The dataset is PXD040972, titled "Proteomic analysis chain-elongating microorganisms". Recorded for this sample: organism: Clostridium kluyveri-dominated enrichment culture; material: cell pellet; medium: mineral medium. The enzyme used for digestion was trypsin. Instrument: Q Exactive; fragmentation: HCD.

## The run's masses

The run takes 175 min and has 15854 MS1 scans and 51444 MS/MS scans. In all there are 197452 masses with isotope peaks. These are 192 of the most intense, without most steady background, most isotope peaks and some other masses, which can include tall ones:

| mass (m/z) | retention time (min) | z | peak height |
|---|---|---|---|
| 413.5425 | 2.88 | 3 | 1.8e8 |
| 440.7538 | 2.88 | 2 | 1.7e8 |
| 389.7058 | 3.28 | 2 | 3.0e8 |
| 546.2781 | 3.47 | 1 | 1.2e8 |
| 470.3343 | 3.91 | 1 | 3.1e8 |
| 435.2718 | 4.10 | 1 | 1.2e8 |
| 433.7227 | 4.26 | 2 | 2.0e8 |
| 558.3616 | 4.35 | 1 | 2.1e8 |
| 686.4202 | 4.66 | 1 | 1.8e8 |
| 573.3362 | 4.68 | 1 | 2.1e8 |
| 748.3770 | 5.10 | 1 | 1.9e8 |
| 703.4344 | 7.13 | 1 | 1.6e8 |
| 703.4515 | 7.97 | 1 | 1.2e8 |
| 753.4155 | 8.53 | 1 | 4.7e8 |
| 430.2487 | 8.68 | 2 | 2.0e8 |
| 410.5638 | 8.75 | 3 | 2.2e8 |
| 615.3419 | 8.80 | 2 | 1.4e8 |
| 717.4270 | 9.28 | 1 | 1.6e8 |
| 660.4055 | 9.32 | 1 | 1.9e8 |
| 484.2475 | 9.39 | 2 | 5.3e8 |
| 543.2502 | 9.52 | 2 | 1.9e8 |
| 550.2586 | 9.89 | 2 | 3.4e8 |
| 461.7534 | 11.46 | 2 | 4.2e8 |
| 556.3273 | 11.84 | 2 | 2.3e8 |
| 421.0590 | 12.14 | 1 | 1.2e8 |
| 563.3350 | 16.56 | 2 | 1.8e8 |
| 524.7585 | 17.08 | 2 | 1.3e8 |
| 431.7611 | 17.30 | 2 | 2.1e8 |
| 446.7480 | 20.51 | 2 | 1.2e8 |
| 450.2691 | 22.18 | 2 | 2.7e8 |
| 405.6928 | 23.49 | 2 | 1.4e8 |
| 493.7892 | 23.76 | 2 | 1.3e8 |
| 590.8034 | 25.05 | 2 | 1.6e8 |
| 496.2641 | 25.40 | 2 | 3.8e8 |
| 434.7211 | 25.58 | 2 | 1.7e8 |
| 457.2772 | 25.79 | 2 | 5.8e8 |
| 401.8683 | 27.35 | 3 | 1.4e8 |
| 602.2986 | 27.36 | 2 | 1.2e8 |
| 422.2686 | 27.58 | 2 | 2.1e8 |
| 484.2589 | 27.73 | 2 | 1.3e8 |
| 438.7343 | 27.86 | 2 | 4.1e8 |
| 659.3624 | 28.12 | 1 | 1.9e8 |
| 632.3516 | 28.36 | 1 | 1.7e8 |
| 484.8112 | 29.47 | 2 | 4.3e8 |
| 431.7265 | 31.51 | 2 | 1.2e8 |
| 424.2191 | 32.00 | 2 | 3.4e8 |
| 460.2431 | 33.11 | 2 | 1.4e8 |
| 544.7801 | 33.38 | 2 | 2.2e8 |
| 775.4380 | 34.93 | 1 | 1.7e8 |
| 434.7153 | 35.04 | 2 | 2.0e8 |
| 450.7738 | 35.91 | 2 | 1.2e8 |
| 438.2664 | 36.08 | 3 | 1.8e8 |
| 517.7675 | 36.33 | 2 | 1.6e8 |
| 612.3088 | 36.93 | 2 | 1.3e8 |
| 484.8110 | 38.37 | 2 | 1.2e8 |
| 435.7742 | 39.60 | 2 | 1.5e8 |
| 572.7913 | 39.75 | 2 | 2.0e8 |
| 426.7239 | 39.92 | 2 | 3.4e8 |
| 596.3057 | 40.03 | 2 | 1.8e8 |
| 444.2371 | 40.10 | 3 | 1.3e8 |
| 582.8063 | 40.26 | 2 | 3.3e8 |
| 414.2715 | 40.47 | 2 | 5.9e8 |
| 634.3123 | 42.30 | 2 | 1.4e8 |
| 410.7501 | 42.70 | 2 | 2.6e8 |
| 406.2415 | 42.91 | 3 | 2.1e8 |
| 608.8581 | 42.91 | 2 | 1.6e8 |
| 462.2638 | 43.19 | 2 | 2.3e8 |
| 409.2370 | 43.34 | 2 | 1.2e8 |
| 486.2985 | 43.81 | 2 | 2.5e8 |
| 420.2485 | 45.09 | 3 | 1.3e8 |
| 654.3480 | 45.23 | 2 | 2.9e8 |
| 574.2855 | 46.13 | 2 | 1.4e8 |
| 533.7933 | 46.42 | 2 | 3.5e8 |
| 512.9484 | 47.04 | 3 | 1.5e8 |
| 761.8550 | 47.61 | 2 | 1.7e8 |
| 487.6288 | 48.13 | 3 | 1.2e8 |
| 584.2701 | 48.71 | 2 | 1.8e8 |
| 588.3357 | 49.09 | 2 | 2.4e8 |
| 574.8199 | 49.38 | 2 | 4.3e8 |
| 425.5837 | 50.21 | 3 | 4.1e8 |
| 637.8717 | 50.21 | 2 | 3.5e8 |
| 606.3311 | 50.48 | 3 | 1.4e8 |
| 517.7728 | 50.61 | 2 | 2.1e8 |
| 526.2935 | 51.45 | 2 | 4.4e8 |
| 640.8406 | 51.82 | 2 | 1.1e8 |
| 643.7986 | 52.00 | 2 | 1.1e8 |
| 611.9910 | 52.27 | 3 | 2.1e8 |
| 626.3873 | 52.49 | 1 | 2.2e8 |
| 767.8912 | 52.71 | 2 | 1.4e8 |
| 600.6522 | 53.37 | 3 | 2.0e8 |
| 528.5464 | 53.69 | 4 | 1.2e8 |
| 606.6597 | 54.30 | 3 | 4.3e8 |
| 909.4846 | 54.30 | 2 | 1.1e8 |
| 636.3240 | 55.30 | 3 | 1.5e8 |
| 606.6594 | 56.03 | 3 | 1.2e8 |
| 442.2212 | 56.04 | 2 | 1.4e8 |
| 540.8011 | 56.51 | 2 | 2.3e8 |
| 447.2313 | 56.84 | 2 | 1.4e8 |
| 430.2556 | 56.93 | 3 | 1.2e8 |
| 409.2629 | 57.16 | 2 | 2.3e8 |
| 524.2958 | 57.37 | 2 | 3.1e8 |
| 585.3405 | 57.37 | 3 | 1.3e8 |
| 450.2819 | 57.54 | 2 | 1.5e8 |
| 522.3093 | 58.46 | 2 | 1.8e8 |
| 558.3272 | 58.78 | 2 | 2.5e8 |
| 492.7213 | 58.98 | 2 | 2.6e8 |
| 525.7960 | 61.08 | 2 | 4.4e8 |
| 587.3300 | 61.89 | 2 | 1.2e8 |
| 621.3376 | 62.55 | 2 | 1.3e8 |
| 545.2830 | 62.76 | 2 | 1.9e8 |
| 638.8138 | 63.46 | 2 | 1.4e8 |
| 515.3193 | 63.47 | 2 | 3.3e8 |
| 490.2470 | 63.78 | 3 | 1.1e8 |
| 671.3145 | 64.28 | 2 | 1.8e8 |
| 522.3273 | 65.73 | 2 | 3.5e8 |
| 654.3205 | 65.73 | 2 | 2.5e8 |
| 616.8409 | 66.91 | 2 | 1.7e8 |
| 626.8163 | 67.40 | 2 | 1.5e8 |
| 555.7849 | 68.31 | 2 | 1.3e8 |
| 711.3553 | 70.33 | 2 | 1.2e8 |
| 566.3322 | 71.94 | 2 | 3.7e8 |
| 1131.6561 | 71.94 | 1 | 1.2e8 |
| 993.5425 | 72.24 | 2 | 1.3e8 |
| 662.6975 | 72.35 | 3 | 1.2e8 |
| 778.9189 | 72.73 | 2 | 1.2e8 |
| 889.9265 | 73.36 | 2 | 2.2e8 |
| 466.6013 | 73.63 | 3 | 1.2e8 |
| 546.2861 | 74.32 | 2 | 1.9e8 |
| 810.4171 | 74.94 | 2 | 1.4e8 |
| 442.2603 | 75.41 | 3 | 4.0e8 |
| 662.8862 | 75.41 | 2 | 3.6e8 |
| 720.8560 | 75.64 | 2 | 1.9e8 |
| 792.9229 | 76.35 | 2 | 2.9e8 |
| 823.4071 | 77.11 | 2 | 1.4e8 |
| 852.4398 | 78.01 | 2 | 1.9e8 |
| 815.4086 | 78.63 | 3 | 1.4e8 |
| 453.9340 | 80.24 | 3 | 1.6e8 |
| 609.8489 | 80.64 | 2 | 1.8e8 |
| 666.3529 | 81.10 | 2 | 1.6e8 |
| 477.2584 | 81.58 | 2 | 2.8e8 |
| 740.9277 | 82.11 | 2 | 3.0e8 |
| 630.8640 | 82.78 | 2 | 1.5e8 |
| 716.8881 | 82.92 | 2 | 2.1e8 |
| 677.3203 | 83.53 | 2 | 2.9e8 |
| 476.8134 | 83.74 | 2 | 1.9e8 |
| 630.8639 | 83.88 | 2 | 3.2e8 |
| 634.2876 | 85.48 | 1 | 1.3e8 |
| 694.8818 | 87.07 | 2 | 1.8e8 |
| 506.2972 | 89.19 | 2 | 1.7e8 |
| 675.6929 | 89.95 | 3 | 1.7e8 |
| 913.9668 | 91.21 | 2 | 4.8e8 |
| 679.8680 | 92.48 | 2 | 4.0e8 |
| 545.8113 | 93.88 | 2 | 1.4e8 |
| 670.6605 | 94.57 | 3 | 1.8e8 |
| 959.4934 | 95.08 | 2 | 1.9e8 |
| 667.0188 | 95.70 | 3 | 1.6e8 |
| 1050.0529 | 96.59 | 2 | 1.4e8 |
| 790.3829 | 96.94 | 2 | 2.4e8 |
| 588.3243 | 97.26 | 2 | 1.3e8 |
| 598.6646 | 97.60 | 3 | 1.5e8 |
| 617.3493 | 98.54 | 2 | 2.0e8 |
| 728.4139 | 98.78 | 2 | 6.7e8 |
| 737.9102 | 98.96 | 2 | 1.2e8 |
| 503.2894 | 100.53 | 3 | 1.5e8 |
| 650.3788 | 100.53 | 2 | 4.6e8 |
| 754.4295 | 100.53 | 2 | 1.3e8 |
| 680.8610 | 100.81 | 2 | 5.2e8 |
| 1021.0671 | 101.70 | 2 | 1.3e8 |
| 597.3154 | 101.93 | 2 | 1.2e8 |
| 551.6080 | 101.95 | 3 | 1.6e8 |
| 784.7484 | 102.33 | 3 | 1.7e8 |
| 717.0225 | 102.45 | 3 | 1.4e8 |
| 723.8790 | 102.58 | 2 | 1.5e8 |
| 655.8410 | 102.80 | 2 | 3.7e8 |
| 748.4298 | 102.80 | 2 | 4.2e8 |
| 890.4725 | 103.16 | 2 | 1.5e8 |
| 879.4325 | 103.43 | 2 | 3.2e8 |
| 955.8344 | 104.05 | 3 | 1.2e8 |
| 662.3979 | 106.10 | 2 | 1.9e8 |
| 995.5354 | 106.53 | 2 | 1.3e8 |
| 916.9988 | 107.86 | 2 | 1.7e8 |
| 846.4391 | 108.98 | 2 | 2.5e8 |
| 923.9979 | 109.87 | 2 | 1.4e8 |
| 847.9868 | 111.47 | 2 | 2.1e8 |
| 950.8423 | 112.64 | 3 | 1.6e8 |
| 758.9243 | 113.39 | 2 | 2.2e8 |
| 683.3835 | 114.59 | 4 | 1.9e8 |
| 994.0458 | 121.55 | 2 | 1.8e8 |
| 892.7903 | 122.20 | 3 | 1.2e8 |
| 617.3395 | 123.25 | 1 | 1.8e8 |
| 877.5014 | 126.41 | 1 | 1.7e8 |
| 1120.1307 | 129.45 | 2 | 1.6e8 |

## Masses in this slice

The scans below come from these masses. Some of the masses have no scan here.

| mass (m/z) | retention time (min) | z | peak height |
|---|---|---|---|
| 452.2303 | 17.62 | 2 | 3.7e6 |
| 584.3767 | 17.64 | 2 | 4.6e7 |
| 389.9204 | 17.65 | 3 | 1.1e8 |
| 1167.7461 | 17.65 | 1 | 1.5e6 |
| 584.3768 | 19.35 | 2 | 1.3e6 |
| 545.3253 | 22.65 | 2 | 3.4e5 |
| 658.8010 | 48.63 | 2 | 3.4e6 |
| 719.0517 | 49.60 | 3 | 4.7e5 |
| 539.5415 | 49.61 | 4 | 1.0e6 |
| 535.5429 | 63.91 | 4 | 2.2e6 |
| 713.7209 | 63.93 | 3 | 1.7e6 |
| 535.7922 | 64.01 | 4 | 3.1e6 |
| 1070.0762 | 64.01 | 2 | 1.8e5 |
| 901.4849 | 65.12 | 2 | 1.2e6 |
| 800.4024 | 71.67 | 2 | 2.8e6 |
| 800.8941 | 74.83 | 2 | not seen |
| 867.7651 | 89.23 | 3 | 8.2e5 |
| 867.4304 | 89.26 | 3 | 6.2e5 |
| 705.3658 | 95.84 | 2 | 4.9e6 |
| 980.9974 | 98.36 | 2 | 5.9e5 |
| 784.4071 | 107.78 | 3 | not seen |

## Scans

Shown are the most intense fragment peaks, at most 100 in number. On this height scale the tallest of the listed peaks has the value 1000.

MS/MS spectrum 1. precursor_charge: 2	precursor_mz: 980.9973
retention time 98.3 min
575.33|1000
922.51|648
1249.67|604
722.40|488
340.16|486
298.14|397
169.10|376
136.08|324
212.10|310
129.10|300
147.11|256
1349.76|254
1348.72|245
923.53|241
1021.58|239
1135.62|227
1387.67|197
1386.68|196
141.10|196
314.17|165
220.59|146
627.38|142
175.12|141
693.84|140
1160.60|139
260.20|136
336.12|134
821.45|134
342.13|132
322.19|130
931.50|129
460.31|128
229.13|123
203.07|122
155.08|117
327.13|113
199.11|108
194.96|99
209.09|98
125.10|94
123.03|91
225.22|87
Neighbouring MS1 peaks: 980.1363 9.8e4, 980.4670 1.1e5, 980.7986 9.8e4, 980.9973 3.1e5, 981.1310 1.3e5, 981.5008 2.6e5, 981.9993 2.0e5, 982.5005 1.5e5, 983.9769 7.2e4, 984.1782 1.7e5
Ion assignments:
141.10,int(AP-CO)
155.08,int(PG)
169.10,int(AP)
175.12,y1
203.07,b2
212.10,int(PN)
322.19,y2
340.16,int(PNQ)
575.33,y5
722.40,y6
821.45,y7
922.51,y8
1021.58,y9
1135.62,y10
1249.67,y11
1348.72,y12
1386.68,b13
Peptide: SDAPNQVNNVTVFPGVFR
Estimated confidence: 99%

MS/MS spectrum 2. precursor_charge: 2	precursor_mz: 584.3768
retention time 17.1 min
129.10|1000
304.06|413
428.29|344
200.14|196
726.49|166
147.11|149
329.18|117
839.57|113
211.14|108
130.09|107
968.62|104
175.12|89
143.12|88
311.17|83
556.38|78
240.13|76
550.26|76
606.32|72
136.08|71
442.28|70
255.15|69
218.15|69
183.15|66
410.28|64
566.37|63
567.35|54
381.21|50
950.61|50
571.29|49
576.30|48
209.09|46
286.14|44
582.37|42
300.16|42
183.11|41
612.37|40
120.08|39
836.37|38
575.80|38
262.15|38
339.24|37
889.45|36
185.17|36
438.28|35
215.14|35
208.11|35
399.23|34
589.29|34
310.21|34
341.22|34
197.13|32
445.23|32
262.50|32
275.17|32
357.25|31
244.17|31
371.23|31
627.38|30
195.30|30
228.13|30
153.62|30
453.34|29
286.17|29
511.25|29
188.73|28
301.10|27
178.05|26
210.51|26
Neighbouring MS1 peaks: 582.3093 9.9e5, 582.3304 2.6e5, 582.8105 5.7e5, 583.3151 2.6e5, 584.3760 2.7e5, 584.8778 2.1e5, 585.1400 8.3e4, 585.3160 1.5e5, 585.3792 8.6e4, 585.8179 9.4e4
Ion assignments:
129.10,y1-H2O
130.09,y1-NH3
147.11,y1
183.11,b2-NH3
200.14,b2
218.15,y2
300.16,int(ELG)
311.17,b3-H2O
329.18,b3
339.24,int(IKP)
371.23,int(KEL)
410.28,y4-H2O
428.29,y4
556.38,y5
612.37,b6
726.49,y7
839.57,y8
950.61,b9
968.62,y9
Peptide: AKELGIKPLAK
Estimated confidence: 99%

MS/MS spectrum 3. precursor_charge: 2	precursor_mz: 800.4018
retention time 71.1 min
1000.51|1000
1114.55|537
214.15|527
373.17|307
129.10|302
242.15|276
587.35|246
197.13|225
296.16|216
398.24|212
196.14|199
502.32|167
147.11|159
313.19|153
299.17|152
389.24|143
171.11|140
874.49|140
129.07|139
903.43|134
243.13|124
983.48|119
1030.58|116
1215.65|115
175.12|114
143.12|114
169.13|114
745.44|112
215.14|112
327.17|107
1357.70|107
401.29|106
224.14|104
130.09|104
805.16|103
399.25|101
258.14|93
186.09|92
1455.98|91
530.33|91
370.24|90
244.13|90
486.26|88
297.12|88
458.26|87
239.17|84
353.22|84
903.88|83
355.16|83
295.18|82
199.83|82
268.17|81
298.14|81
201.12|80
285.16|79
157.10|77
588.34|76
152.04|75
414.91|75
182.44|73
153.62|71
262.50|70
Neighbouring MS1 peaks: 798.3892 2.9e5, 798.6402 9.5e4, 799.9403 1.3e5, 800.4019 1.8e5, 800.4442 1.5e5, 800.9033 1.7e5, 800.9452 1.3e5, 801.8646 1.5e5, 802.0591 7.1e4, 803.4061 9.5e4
Ion assignments:
175.12,y1
285.16,int(GIN)
298.14,b3-H2O
355.16,b4-H2O
373.17,b4
398.24,int(LGIN)
401.29,y3
458.26,a5
486.26,b5
530.33,y4
587.35,y5
983.48,y9-NH3
1000.51,y9
1114.55,y10
Peptide: SDLGINPSNDGEIIR
Estimated confidence: 99%

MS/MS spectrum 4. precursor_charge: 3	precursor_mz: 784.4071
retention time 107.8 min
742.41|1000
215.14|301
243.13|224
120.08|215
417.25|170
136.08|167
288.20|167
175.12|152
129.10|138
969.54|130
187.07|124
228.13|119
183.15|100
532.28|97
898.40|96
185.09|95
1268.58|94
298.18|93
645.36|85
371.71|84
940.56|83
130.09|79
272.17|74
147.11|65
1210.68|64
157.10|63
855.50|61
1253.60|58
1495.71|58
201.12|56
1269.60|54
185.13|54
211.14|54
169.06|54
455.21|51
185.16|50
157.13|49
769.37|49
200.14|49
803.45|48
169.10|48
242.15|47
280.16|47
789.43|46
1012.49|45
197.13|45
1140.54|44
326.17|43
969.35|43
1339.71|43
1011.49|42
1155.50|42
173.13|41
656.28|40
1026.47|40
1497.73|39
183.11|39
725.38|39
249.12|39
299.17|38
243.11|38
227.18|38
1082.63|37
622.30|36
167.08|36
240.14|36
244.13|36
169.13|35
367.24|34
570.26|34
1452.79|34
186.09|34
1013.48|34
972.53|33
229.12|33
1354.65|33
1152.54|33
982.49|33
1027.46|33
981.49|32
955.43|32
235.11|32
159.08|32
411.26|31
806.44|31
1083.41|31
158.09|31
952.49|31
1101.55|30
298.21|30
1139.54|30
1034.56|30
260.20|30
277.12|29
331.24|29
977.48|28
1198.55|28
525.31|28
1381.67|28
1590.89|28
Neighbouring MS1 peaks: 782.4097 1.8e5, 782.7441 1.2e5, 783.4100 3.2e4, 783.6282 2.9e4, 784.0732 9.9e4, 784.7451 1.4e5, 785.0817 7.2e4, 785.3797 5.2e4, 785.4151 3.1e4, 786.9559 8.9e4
Ion assignments:
120.08,imm. F
157.13,int(AL-CO)
158.09,y1-NH3
159.08,int(EG-CO)
169.06,int(EG-H2O)
175.12,y1
183.15,int(IP-CO)
185.13,int(AL)
187.07,int(EG)
200.14,int(LN-CO)
201.12,int(LD-CO)
211.14,int(IP)
215.14,a2
228.13,int(LN)
229.12,int(LD)
242.15,int(GAL)
243.11,int(NQ)
243.13,b2
249.12,int(EF-CO)
277.12,int(EF)
288.20,y2
299.17,int(ALN)
326.17,int(PLD)
371.71,y6 2+
417.25,y3
455.21,int(PLDE)
532.28,y4
645.36,y5
725.38,y6-NH3
742.41,y6
855.50,y7
898.40,b7
969.54,y8
1011.49,b8
1012.49,b8 iso1
1082.63,y9
1140.54,b9
1210.68,y11
1268.58,b11
1339.71,y12
1381.67,b12
1452.79,y13
1495.71,b13
Peptide: IEFENQHIEGALNIPLDELR via the M+1 peak
Estimated confidence: 99%

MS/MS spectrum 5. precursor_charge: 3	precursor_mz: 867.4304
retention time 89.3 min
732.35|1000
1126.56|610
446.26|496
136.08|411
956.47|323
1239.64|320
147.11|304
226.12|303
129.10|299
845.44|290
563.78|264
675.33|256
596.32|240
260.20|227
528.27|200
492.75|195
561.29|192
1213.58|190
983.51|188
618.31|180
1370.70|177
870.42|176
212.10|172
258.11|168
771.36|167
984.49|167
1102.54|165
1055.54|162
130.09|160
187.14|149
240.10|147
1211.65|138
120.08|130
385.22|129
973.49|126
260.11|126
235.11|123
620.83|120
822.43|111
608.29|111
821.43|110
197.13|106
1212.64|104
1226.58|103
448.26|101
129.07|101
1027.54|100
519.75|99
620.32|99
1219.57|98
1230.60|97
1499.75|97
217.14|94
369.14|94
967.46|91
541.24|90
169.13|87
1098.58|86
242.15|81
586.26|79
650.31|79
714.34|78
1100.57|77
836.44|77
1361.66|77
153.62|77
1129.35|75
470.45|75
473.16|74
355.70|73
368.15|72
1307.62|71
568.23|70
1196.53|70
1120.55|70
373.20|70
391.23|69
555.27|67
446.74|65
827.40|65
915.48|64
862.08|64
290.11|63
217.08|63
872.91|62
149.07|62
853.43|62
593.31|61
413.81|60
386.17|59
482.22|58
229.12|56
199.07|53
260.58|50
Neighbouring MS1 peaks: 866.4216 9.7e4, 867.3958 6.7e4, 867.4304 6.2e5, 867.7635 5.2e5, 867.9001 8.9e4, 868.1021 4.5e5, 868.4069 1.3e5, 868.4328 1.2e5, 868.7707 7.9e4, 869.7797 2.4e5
Ion assignments:
129.10,y1-H2O
130.09,y1-NH3
136.08,imm. Y
147.11,y1
212.10,int(PN)
226.12,int(PQ)
229.12,b2
235.11,int(YA)
240.10,int(QE-H2O)
242.15,int(QL)
258.11,int(QE)
260.11,int(MQ)
260.20,y2
385.22,b3
386.17,int(QEQ)
446.26,y4
492.75,b8 2+
519.75,b9-NH3 2+
528.27,b9 2+
555.27,b10-NH3 2+
561.29,y5
563.78,b10 2+
596.32,b5
618.31,y6
620.32,b11 2+
675.33,y7
714.34,y8-H2O
732.35,y8
821.43,b7
822.43,b7 iso1
845.44,y9
956.47,y10-NH3
967.46,b8-NH3
973.49,y10
984.49,b8
1027.54,a9
1055.54,b9
1102.54,y11
1126.56,b10
1211.65,a11
1213.58,y12-NH3
1230.60,y12
1239.64,b11
1370.70,b12
Peptide: VERPNPQYAALMQEQLGGGN(+0.98)GELK
Estimated confidence: 99%

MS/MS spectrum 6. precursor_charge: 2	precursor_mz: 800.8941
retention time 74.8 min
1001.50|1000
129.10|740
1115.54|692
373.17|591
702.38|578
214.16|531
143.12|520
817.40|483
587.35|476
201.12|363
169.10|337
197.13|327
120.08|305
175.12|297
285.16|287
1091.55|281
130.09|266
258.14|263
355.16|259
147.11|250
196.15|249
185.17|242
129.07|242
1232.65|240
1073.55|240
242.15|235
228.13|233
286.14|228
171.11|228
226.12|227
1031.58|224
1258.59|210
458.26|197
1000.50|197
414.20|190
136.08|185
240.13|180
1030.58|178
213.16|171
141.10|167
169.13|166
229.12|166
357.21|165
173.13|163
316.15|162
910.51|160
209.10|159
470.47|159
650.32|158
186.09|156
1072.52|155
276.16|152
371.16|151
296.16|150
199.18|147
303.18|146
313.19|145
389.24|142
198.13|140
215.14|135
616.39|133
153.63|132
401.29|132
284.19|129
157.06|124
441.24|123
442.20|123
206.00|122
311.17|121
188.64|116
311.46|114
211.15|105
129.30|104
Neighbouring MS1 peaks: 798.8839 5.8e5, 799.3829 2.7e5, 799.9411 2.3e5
Against scan 3, the neutral mass is about 0.98 Da heavier. The peaks in common include that scan's b4, y1, y3 and y5. Shifted by that mass: that scan's y9 to 1001.50, y10 to 1115.54.
Ion assignments:
175.12,y1
284.19,int(LGI)
285.16,int(GIN)
286.14,int(DLG)
316.15,b3
355.16,b4-H2O
373.17,b4
401.29,y3
587.35,y5
702.38,y6
817.40,y7
1001.50,y9
1115.54,y10
Peptide: SDLGINPSN(+0.98)DGEIIR
Estimated confidence: 95%

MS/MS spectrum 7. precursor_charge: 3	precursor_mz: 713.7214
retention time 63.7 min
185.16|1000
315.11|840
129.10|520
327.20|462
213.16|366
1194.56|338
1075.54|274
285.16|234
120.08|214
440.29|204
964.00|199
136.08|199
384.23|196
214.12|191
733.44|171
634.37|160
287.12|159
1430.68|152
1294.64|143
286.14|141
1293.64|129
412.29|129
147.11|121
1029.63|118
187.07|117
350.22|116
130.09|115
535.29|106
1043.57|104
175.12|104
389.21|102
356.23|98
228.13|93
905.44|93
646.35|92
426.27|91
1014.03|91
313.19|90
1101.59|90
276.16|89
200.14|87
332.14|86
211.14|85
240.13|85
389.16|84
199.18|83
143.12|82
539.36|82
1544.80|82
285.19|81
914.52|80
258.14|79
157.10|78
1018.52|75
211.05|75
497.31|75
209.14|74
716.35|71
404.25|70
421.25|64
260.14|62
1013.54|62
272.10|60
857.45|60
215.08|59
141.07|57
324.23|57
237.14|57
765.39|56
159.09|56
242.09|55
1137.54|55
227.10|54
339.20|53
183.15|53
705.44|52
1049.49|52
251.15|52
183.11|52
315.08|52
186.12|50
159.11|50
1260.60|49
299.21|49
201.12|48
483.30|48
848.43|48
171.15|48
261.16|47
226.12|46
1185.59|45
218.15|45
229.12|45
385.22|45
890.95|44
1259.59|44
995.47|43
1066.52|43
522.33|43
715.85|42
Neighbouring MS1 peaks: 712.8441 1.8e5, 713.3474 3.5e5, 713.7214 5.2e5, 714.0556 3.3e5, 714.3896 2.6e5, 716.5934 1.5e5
Ion assignments:
129.10,y1-H2O
130.09,y1-NH3
147.11,y1
185.16,a2
213.16,b2
214.12,int(VGG)
228.13,int(GVA)
258.14,y2-H2O
276.16,y2
285.16,int(GGVA)
299.21,a4
313.19,int(VGGV)
327.20,b4
350.22,int(VIH)
404.25,y3
421.25,int(AVIH)
426.27,b5
497.31,b6
535.29,y4
715.85,y13 2+
716.35,y13 2+ iso1
765.39,y6
848.43,y16-H2O 2+
857.45,y16 2+
964.00,y19 2+
995.47,y8
1013.54,y20 2+
1049.49,y9-NH3
1066.52,y9
1137.54,y10
1194.56,y11
1293.64,y12
1294.64,y12 iso1
1430.68,y13
Peptide: LVGGVAVIHVGAATETEMKEK
Estimated confidence: 99%

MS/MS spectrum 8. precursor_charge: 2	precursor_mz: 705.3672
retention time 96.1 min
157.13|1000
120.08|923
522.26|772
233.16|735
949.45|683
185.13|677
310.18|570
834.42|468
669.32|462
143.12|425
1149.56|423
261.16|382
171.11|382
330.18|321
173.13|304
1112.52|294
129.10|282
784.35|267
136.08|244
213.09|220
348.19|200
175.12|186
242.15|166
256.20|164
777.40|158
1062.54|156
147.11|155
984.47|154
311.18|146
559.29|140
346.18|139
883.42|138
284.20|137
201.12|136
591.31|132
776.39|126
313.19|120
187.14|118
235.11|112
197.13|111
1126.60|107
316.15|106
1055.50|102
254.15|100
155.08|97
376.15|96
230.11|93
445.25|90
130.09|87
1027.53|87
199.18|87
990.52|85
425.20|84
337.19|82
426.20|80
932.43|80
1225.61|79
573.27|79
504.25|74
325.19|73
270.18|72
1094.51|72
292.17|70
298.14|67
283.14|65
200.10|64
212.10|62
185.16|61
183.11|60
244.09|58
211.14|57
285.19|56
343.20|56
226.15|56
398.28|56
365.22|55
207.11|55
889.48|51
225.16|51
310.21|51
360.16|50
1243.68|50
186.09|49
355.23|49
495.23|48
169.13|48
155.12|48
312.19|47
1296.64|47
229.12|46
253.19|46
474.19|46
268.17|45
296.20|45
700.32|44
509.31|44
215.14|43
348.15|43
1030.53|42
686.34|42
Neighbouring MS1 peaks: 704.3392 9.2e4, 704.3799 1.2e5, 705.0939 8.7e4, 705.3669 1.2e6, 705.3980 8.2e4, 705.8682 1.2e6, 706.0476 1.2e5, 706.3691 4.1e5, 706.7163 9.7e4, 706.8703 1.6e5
Ion assignments:
120.08,imm. F
175.12,y1
233.16,a2
244.09,int(N(+0.98)GA)
261.16,b2
298.14,int(SLN(+0.98)-H2O)
316.15,int(SLN(+0.98))
330.18,b3-H2O
346.18,y3
348.19,b3
445.25,y4
559.29,y5
777.40,y7
834.42,y8
932.43,y9-NH3
949.45,y9
1062.54,y10
1149.56,y11
1296.64,y12
Peptide: IFSLN(+0.98)GAFNVGNR
Estimated confidence: 90%

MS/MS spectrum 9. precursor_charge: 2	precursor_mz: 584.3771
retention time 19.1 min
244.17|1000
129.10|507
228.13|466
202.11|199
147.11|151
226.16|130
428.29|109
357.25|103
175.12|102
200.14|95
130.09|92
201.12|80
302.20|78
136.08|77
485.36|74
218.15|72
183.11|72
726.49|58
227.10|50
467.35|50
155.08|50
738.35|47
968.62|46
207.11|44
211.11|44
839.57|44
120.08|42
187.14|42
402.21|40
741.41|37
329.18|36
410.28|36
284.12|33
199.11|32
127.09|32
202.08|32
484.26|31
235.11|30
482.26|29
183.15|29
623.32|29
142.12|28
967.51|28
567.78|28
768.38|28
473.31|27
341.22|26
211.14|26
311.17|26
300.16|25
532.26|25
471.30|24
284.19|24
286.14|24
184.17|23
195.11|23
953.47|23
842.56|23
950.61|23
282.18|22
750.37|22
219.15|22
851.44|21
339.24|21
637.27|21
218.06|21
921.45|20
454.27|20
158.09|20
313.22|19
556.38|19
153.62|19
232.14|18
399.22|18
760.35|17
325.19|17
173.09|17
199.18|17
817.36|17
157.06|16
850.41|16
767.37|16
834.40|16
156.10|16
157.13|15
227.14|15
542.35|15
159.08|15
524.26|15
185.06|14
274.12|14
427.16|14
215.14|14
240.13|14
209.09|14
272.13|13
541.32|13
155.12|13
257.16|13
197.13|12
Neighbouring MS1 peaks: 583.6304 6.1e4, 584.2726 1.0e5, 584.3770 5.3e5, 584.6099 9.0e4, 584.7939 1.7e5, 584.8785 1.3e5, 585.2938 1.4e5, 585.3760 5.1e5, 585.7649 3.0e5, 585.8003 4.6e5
Same precursor as scan 2, but 2 min later. Recurring here: that scan's b9, y1, y2, y4, y5, y7, y8 and y9.
Ion assignments:
129.10,y1-H2O
130.09,y1-NH3
147.11,y1
183.11,b2-NH3
200.14,b2
201.12,y2-NH3
218.15,y2
311.17,b3-H2O
313.22,y3-H2O
329.18,b3
410.28,y4-H2O
428.29,y4
482.26,b5-NH3
556.38,y5
726.49,y7
839.57,y8
950.61,b9
968.62,y9
Peptide: AKELGIKPLAK
Estimated confidence: 99%

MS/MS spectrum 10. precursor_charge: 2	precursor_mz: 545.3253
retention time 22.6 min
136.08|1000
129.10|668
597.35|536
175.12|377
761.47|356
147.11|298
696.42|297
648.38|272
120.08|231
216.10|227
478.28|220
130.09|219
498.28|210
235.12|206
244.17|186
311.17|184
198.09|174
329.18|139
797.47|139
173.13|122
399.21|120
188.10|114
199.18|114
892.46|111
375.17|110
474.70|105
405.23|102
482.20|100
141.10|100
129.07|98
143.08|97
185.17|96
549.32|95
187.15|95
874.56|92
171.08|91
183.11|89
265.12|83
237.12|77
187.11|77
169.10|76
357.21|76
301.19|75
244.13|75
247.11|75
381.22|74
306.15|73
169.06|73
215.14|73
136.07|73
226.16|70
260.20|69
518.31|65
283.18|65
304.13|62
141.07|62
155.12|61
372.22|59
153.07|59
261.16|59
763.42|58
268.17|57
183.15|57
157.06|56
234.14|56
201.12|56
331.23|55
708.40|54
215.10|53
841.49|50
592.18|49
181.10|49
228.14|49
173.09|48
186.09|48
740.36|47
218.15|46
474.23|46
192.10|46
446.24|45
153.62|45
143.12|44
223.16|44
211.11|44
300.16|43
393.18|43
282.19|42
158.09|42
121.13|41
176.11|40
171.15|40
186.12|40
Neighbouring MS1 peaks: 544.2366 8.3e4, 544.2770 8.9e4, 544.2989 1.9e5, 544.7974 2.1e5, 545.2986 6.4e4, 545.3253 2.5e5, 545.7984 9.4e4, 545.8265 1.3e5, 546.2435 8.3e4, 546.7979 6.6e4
Ion assignments:
129.10,y1-H2O
130.09,y1-NH3
147.11,y1
188.10,a2
198.09,b2-H2O
216.10,b2
226.16,y2-H2O
244.17,y2
268.17,int(VAP)
301.19,a3
306.15,int(APH)
311.17,b3-H2O
329.18,b3
381.22,y3
405.23,int(VAPH)
478.28,y4
549.32,y5
648.38,y6
761.47,y7
874.56,y8
Peptide: NTIIVAPHPK
Estimated confidence: 99%

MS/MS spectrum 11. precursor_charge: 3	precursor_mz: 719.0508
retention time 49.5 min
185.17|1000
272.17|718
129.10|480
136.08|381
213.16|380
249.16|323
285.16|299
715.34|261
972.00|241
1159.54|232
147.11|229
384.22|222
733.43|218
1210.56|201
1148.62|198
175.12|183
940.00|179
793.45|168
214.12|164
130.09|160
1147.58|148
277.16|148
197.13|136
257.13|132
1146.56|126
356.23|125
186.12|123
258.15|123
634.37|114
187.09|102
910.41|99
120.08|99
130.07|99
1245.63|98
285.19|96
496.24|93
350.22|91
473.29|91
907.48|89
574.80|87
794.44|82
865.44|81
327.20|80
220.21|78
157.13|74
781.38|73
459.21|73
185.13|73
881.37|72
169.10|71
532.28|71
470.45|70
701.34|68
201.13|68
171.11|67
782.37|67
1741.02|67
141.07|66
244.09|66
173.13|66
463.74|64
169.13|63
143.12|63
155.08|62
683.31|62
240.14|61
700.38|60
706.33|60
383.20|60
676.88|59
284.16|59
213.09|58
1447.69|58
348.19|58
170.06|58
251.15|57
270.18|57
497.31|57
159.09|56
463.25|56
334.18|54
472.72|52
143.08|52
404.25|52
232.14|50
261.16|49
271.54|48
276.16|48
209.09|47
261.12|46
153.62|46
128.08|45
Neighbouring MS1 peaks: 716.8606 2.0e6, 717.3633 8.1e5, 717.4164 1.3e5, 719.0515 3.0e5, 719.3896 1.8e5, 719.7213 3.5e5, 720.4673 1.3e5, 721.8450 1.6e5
Against scan 7, this peptide measures about 15.99 Da heavier. Recurring here: scan 7's b2, b4, b6, y1, y2 and y3. Moved by the same mass, divided by the ion's charge: that scan's y11 to 1210.56, y16 2+ to 865.44, y19 2+ to 972.00.
Ion assignments:
129.10,y1-H2O
130.09,y1-NH3
147.11,y1
185.17,a2
213.16,b2
214.12,int(VGG)
258.15,y2-H2O
270.18,b3
276.16,y2
285.16,int(GGVA)
327.20,b4
350.22,int(VIH)
404.25,y3
497.31,b6
715.34,y13-NH3 2+
865.44,y16 2+
940.00,y19-CH4SO 2+
972.00,y19 2+
1146.56,y11-CH4SO
1210.56,y11
1245.63,y12-CH4SO
Peptide: LVGGVAVIHVGAATETEM(+15.99)KEK
Estimated confidence: 99%

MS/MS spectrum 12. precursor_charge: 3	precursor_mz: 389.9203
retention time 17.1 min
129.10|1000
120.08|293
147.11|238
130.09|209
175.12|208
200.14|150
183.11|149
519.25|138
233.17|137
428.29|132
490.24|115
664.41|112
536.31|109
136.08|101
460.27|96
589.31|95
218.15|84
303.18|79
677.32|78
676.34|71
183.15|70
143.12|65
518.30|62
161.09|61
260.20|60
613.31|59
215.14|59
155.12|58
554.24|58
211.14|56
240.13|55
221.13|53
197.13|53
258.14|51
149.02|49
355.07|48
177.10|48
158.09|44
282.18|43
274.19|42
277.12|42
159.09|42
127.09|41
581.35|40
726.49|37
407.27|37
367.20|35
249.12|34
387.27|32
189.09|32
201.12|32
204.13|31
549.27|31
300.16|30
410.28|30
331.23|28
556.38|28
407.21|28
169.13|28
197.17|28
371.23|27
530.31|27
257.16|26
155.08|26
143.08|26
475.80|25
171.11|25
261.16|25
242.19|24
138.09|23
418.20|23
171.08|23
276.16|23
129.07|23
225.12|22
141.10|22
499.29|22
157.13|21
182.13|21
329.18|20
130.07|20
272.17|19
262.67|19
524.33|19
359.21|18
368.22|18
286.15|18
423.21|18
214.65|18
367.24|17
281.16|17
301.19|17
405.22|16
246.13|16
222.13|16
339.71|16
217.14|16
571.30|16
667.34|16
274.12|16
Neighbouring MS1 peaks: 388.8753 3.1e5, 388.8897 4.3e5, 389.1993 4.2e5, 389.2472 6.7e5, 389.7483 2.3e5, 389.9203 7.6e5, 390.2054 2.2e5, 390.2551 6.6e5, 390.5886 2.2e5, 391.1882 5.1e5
Same neutral mass as scan 2, at another charge and at about the same time. Recurring here: scan 2's b2, b3, y1, y2, y4, y5 and y7.
Ion assignments:
129.10,y1-H2O
130.09,y1-NH3
147.11,y1
182.13,b2-H2O
183.11,b2-NH3
200.14,b2
201.12,y2-NH3
214.65,y4 2+
218.15,y2
301.19,a3
329.18,b3
331.23,y3
410.28,y4-H2O
428.29,y4
475.80,b9 2+
499.29,b5
556.38,y5
726.49,y7
Peptide: AKELGIKPLAK
Estimated confidence: 99%

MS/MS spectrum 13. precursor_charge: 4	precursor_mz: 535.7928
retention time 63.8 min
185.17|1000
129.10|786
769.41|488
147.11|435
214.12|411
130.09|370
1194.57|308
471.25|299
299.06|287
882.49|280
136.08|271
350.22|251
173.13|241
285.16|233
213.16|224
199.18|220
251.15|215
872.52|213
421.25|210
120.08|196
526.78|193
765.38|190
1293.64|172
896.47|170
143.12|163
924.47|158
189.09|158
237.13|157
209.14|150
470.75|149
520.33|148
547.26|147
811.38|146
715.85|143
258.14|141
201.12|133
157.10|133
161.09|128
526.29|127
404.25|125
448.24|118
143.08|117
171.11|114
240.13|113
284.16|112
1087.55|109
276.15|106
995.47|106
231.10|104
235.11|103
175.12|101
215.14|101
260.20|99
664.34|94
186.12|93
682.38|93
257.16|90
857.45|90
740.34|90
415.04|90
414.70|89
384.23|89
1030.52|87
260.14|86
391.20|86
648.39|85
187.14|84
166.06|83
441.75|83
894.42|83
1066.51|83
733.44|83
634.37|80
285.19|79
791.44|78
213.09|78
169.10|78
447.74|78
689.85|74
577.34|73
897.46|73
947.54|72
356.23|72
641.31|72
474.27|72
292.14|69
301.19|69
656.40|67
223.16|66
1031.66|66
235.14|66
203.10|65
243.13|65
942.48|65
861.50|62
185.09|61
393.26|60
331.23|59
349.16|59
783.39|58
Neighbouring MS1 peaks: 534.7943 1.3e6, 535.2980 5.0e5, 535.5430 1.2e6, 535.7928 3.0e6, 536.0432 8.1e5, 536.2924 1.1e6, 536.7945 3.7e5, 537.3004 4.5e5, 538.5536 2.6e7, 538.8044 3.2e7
Ion assignments:
129.10,y1-H2O
130.09,y1-NH3
147.11,y1
185.17,a2
213.16,b2
214.12,int(VGG)
258.14,y2-H2O
276.15,y2
285.16,int(GGVA)
350.22,int(VIH)
404.25,y3
421.25,int(AVIH)
664.34,y5
715.85,y13 2+
765.38,y6
857.45,y16 2+
894.42,y7
995.47,y8
1066.51,y9
1194.57,y11
1293.64,y12
Peptide: LVGGVAVIHVGAATETEMKEK via the M+1 peak
Estimated confidence: 99%

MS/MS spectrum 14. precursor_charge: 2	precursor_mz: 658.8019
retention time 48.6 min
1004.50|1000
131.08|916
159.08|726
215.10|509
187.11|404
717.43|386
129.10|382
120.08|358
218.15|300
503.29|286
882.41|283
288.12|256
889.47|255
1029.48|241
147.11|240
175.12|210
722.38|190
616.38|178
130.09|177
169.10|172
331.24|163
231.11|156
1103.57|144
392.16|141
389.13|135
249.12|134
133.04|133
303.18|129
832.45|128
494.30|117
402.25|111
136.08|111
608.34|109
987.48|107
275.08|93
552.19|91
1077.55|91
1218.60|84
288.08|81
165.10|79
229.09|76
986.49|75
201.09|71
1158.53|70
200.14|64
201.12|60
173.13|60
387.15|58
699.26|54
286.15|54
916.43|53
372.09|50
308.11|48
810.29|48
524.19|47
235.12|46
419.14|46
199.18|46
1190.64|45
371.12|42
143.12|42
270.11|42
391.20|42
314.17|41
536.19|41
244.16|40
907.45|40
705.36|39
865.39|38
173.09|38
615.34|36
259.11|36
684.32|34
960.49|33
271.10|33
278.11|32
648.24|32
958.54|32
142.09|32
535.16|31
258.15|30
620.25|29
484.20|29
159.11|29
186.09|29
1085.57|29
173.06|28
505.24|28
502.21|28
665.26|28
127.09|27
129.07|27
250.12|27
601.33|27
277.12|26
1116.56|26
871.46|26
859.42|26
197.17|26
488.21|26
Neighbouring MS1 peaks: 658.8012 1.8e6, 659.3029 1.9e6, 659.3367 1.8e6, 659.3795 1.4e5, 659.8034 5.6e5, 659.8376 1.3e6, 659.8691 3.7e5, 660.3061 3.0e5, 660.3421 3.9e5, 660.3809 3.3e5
Ion assignments:
120.08,imm. F
129.10,y1-H2O
130.09,y1-NH3
131.08,a2
133.04,imm. C(cam)
136.08,imm. Y
147.11,y1
159.08,b2
200.14,y2-H2O
201.12,y2-NH3
218.15,y2
270.11,b3-H2O
288.12,b3
331.24,y3
389.13,int(C(+57.02)NN)
391.20,int(NYL)
392.16,int(NNY)
494.30,y4
505.24,int(NNYL)
536.19,int(FC(+57.02)NN)
552.19,int(C(+57.02)NNY)
608.34,y5
705.36,y6-NH3
722.38,y6
865.39,y7-NH3
882.41,y7
1029.48,y8
1158.53,y9
Peptide: SAEFC(+57.02)NNYLAK
Estimated confidence: 99%
Probable second peptide in the scan: VDVDGDTLTVQR, 2+, precursor 659.34. Ions: y1 175.12, b2 215.10, y2 303.18, b3 314.17, y3 402.25, y4 503.29, y5 616.38, y6 717.43, y7 832.45, y8 889.47, b9 916.43, y9 1004.50, y10 1103.57, y11 1218.60

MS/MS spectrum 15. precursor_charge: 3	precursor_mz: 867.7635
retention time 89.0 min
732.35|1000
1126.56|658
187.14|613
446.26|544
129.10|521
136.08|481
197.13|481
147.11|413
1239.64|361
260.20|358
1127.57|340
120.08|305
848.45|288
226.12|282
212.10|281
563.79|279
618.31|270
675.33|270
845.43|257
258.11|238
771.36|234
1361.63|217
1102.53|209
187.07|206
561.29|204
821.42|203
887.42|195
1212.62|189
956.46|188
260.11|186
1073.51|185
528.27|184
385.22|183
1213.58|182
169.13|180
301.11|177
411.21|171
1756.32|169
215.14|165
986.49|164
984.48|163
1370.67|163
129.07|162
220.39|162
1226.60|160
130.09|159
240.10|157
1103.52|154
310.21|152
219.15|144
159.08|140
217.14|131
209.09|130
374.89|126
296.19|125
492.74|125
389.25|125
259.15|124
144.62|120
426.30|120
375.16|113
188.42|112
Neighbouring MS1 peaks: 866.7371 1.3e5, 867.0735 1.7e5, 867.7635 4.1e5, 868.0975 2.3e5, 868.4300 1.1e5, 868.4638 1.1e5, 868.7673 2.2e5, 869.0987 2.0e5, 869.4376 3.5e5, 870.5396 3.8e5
Ion assignments:
129.10,y1-H2O
130.09,y1-NH3
136.08,imm. Y
147.11,y1
159.08,int(GE-CO)
187.07,int(GE)
212.10,int(PN)
226.12,int(PQ)
240.10,int(QE-H2O)
258.11,int(QE)
260.11,int(MQ)
260.20,y2
385.22,b3
411.21,b7 2+
446.26,y4
492.74,b8 2+
528.27,b9 2+
561.29,y5
563.79,b10 2+
618.31,y6
675.33,y7
732.35,y8
821.42,b7
845.43,y9
956.46,y10-NH3
984.48,b8
1102.53,y11
1126.56,b10
1213.58,y12-NH3
1239.64,b11
1361.63,y13
1370.67,b12
Peptide: VERPNPQYAALMQEQLGGGN(+0.98)GELK via the M+1 peak
Estimated confidence: 90%

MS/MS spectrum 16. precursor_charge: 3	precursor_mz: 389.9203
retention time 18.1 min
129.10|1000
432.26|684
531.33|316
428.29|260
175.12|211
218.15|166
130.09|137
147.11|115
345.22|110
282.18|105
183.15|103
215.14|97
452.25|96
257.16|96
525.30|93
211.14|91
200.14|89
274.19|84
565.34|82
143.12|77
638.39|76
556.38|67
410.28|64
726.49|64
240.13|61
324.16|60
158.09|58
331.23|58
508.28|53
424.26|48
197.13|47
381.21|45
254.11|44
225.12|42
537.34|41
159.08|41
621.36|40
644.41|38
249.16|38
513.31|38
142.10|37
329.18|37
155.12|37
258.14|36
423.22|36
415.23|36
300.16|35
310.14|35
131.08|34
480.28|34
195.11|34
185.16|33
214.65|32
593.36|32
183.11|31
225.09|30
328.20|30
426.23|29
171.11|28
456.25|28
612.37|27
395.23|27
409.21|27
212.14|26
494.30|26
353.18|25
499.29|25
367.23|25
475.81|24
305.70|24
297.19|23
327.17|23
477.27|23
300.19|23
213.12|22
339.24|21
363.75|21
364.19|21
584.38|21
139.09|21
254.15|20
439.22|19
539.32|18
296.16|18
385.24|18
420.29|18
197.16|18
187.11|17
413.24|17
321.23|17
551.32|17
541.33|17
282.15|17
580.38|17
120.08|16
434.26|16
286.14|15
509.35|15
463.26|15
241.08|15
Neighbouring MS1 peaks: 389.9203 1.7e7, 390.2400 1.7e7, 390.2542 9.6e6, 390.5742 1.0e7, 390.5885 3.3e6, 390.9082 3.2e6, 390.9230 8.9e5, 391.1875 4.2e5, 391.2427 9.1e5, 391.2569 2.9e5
The same precursor as scan 12. Shared peaks include that scan's b9 2+, y1, y2, y3, y4, y4 2+, y5 and y7.
Ion assignments:
129.10,y1-H2O
130.09,y1-NH3
147.11,y1
183.11,b2-NH3
200.14,b2
213.12,b4-NH3 2+
214.65,y4 2+
218.15,y2
329.18,b3
331.23,y3
363.75,y7 2+
410.28,y4-H2O
420.29,y8 2+
424.26,b4-H2O
428.29,y4
475.81,b9 2+
499.29,b5
556.38,y5
584.38,prec 2+
612.37,b6
726.49,y7
Peptide: AKELGIKPLAK
Estimated confidence: 99%

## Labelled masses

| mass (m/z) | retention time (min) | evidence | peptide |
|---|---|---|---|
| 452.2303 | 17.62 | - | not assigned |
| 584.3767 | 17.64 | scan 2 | AKELGIKPLAK |
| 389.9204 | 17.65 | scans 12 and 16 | AKELGIKPLAK |
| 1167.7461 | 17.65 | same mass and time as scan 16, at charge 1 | AKELGIKPLAK |
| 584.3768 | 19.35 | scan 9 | AKELGIKPLAK |
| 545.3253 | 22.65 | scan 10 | NTIIVAPHPK |
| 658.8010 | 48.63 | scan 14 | SAEFC(+57.02)NNYLAK |
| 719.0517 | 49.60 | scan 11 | LVGGVAVIHVGAATETEM(+15.99)KEK |
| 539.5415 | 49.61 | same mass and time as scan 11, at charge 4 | LVGGVAVIHVGAATETEM(+15.99)KEK |
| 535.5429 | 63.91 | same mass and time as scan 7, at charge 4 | LVGGVAVIHVGAATETEMKEK |
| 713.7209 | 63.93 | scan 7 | LVGGVAVIHVGAATETEMKEK |
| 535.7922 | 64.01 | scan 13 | LVGGVAVIHVGAATETEMKEK via the M+1 peak |
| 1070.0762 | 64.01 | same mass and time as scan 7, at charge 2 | LVGGVAVIHVGAATETEMKEK |
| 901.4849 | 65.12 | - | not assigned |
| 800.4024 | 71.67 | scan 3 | SDLGINPSNDGEIIR |
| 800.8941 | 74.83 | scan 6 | SDLGINPSN(+0.98)DGEIIR |
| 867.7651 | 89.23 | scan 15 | VERPNPQYAALMQEQLGGGN(+0.98)GELK via the M+1 peak |
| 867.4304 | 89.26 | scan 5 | VERPNPQYAALMQEQLGGGN(+0.98)GELK |
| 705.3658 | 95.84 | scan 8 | IFSLN(+0.98)GAFNVGNR |
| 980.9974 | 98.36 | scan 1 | SDAPNQVNNVTVFPGVFR |
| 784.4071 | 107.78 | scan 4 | IEFENQHIEGALNIPLDELR via the M+1 peak |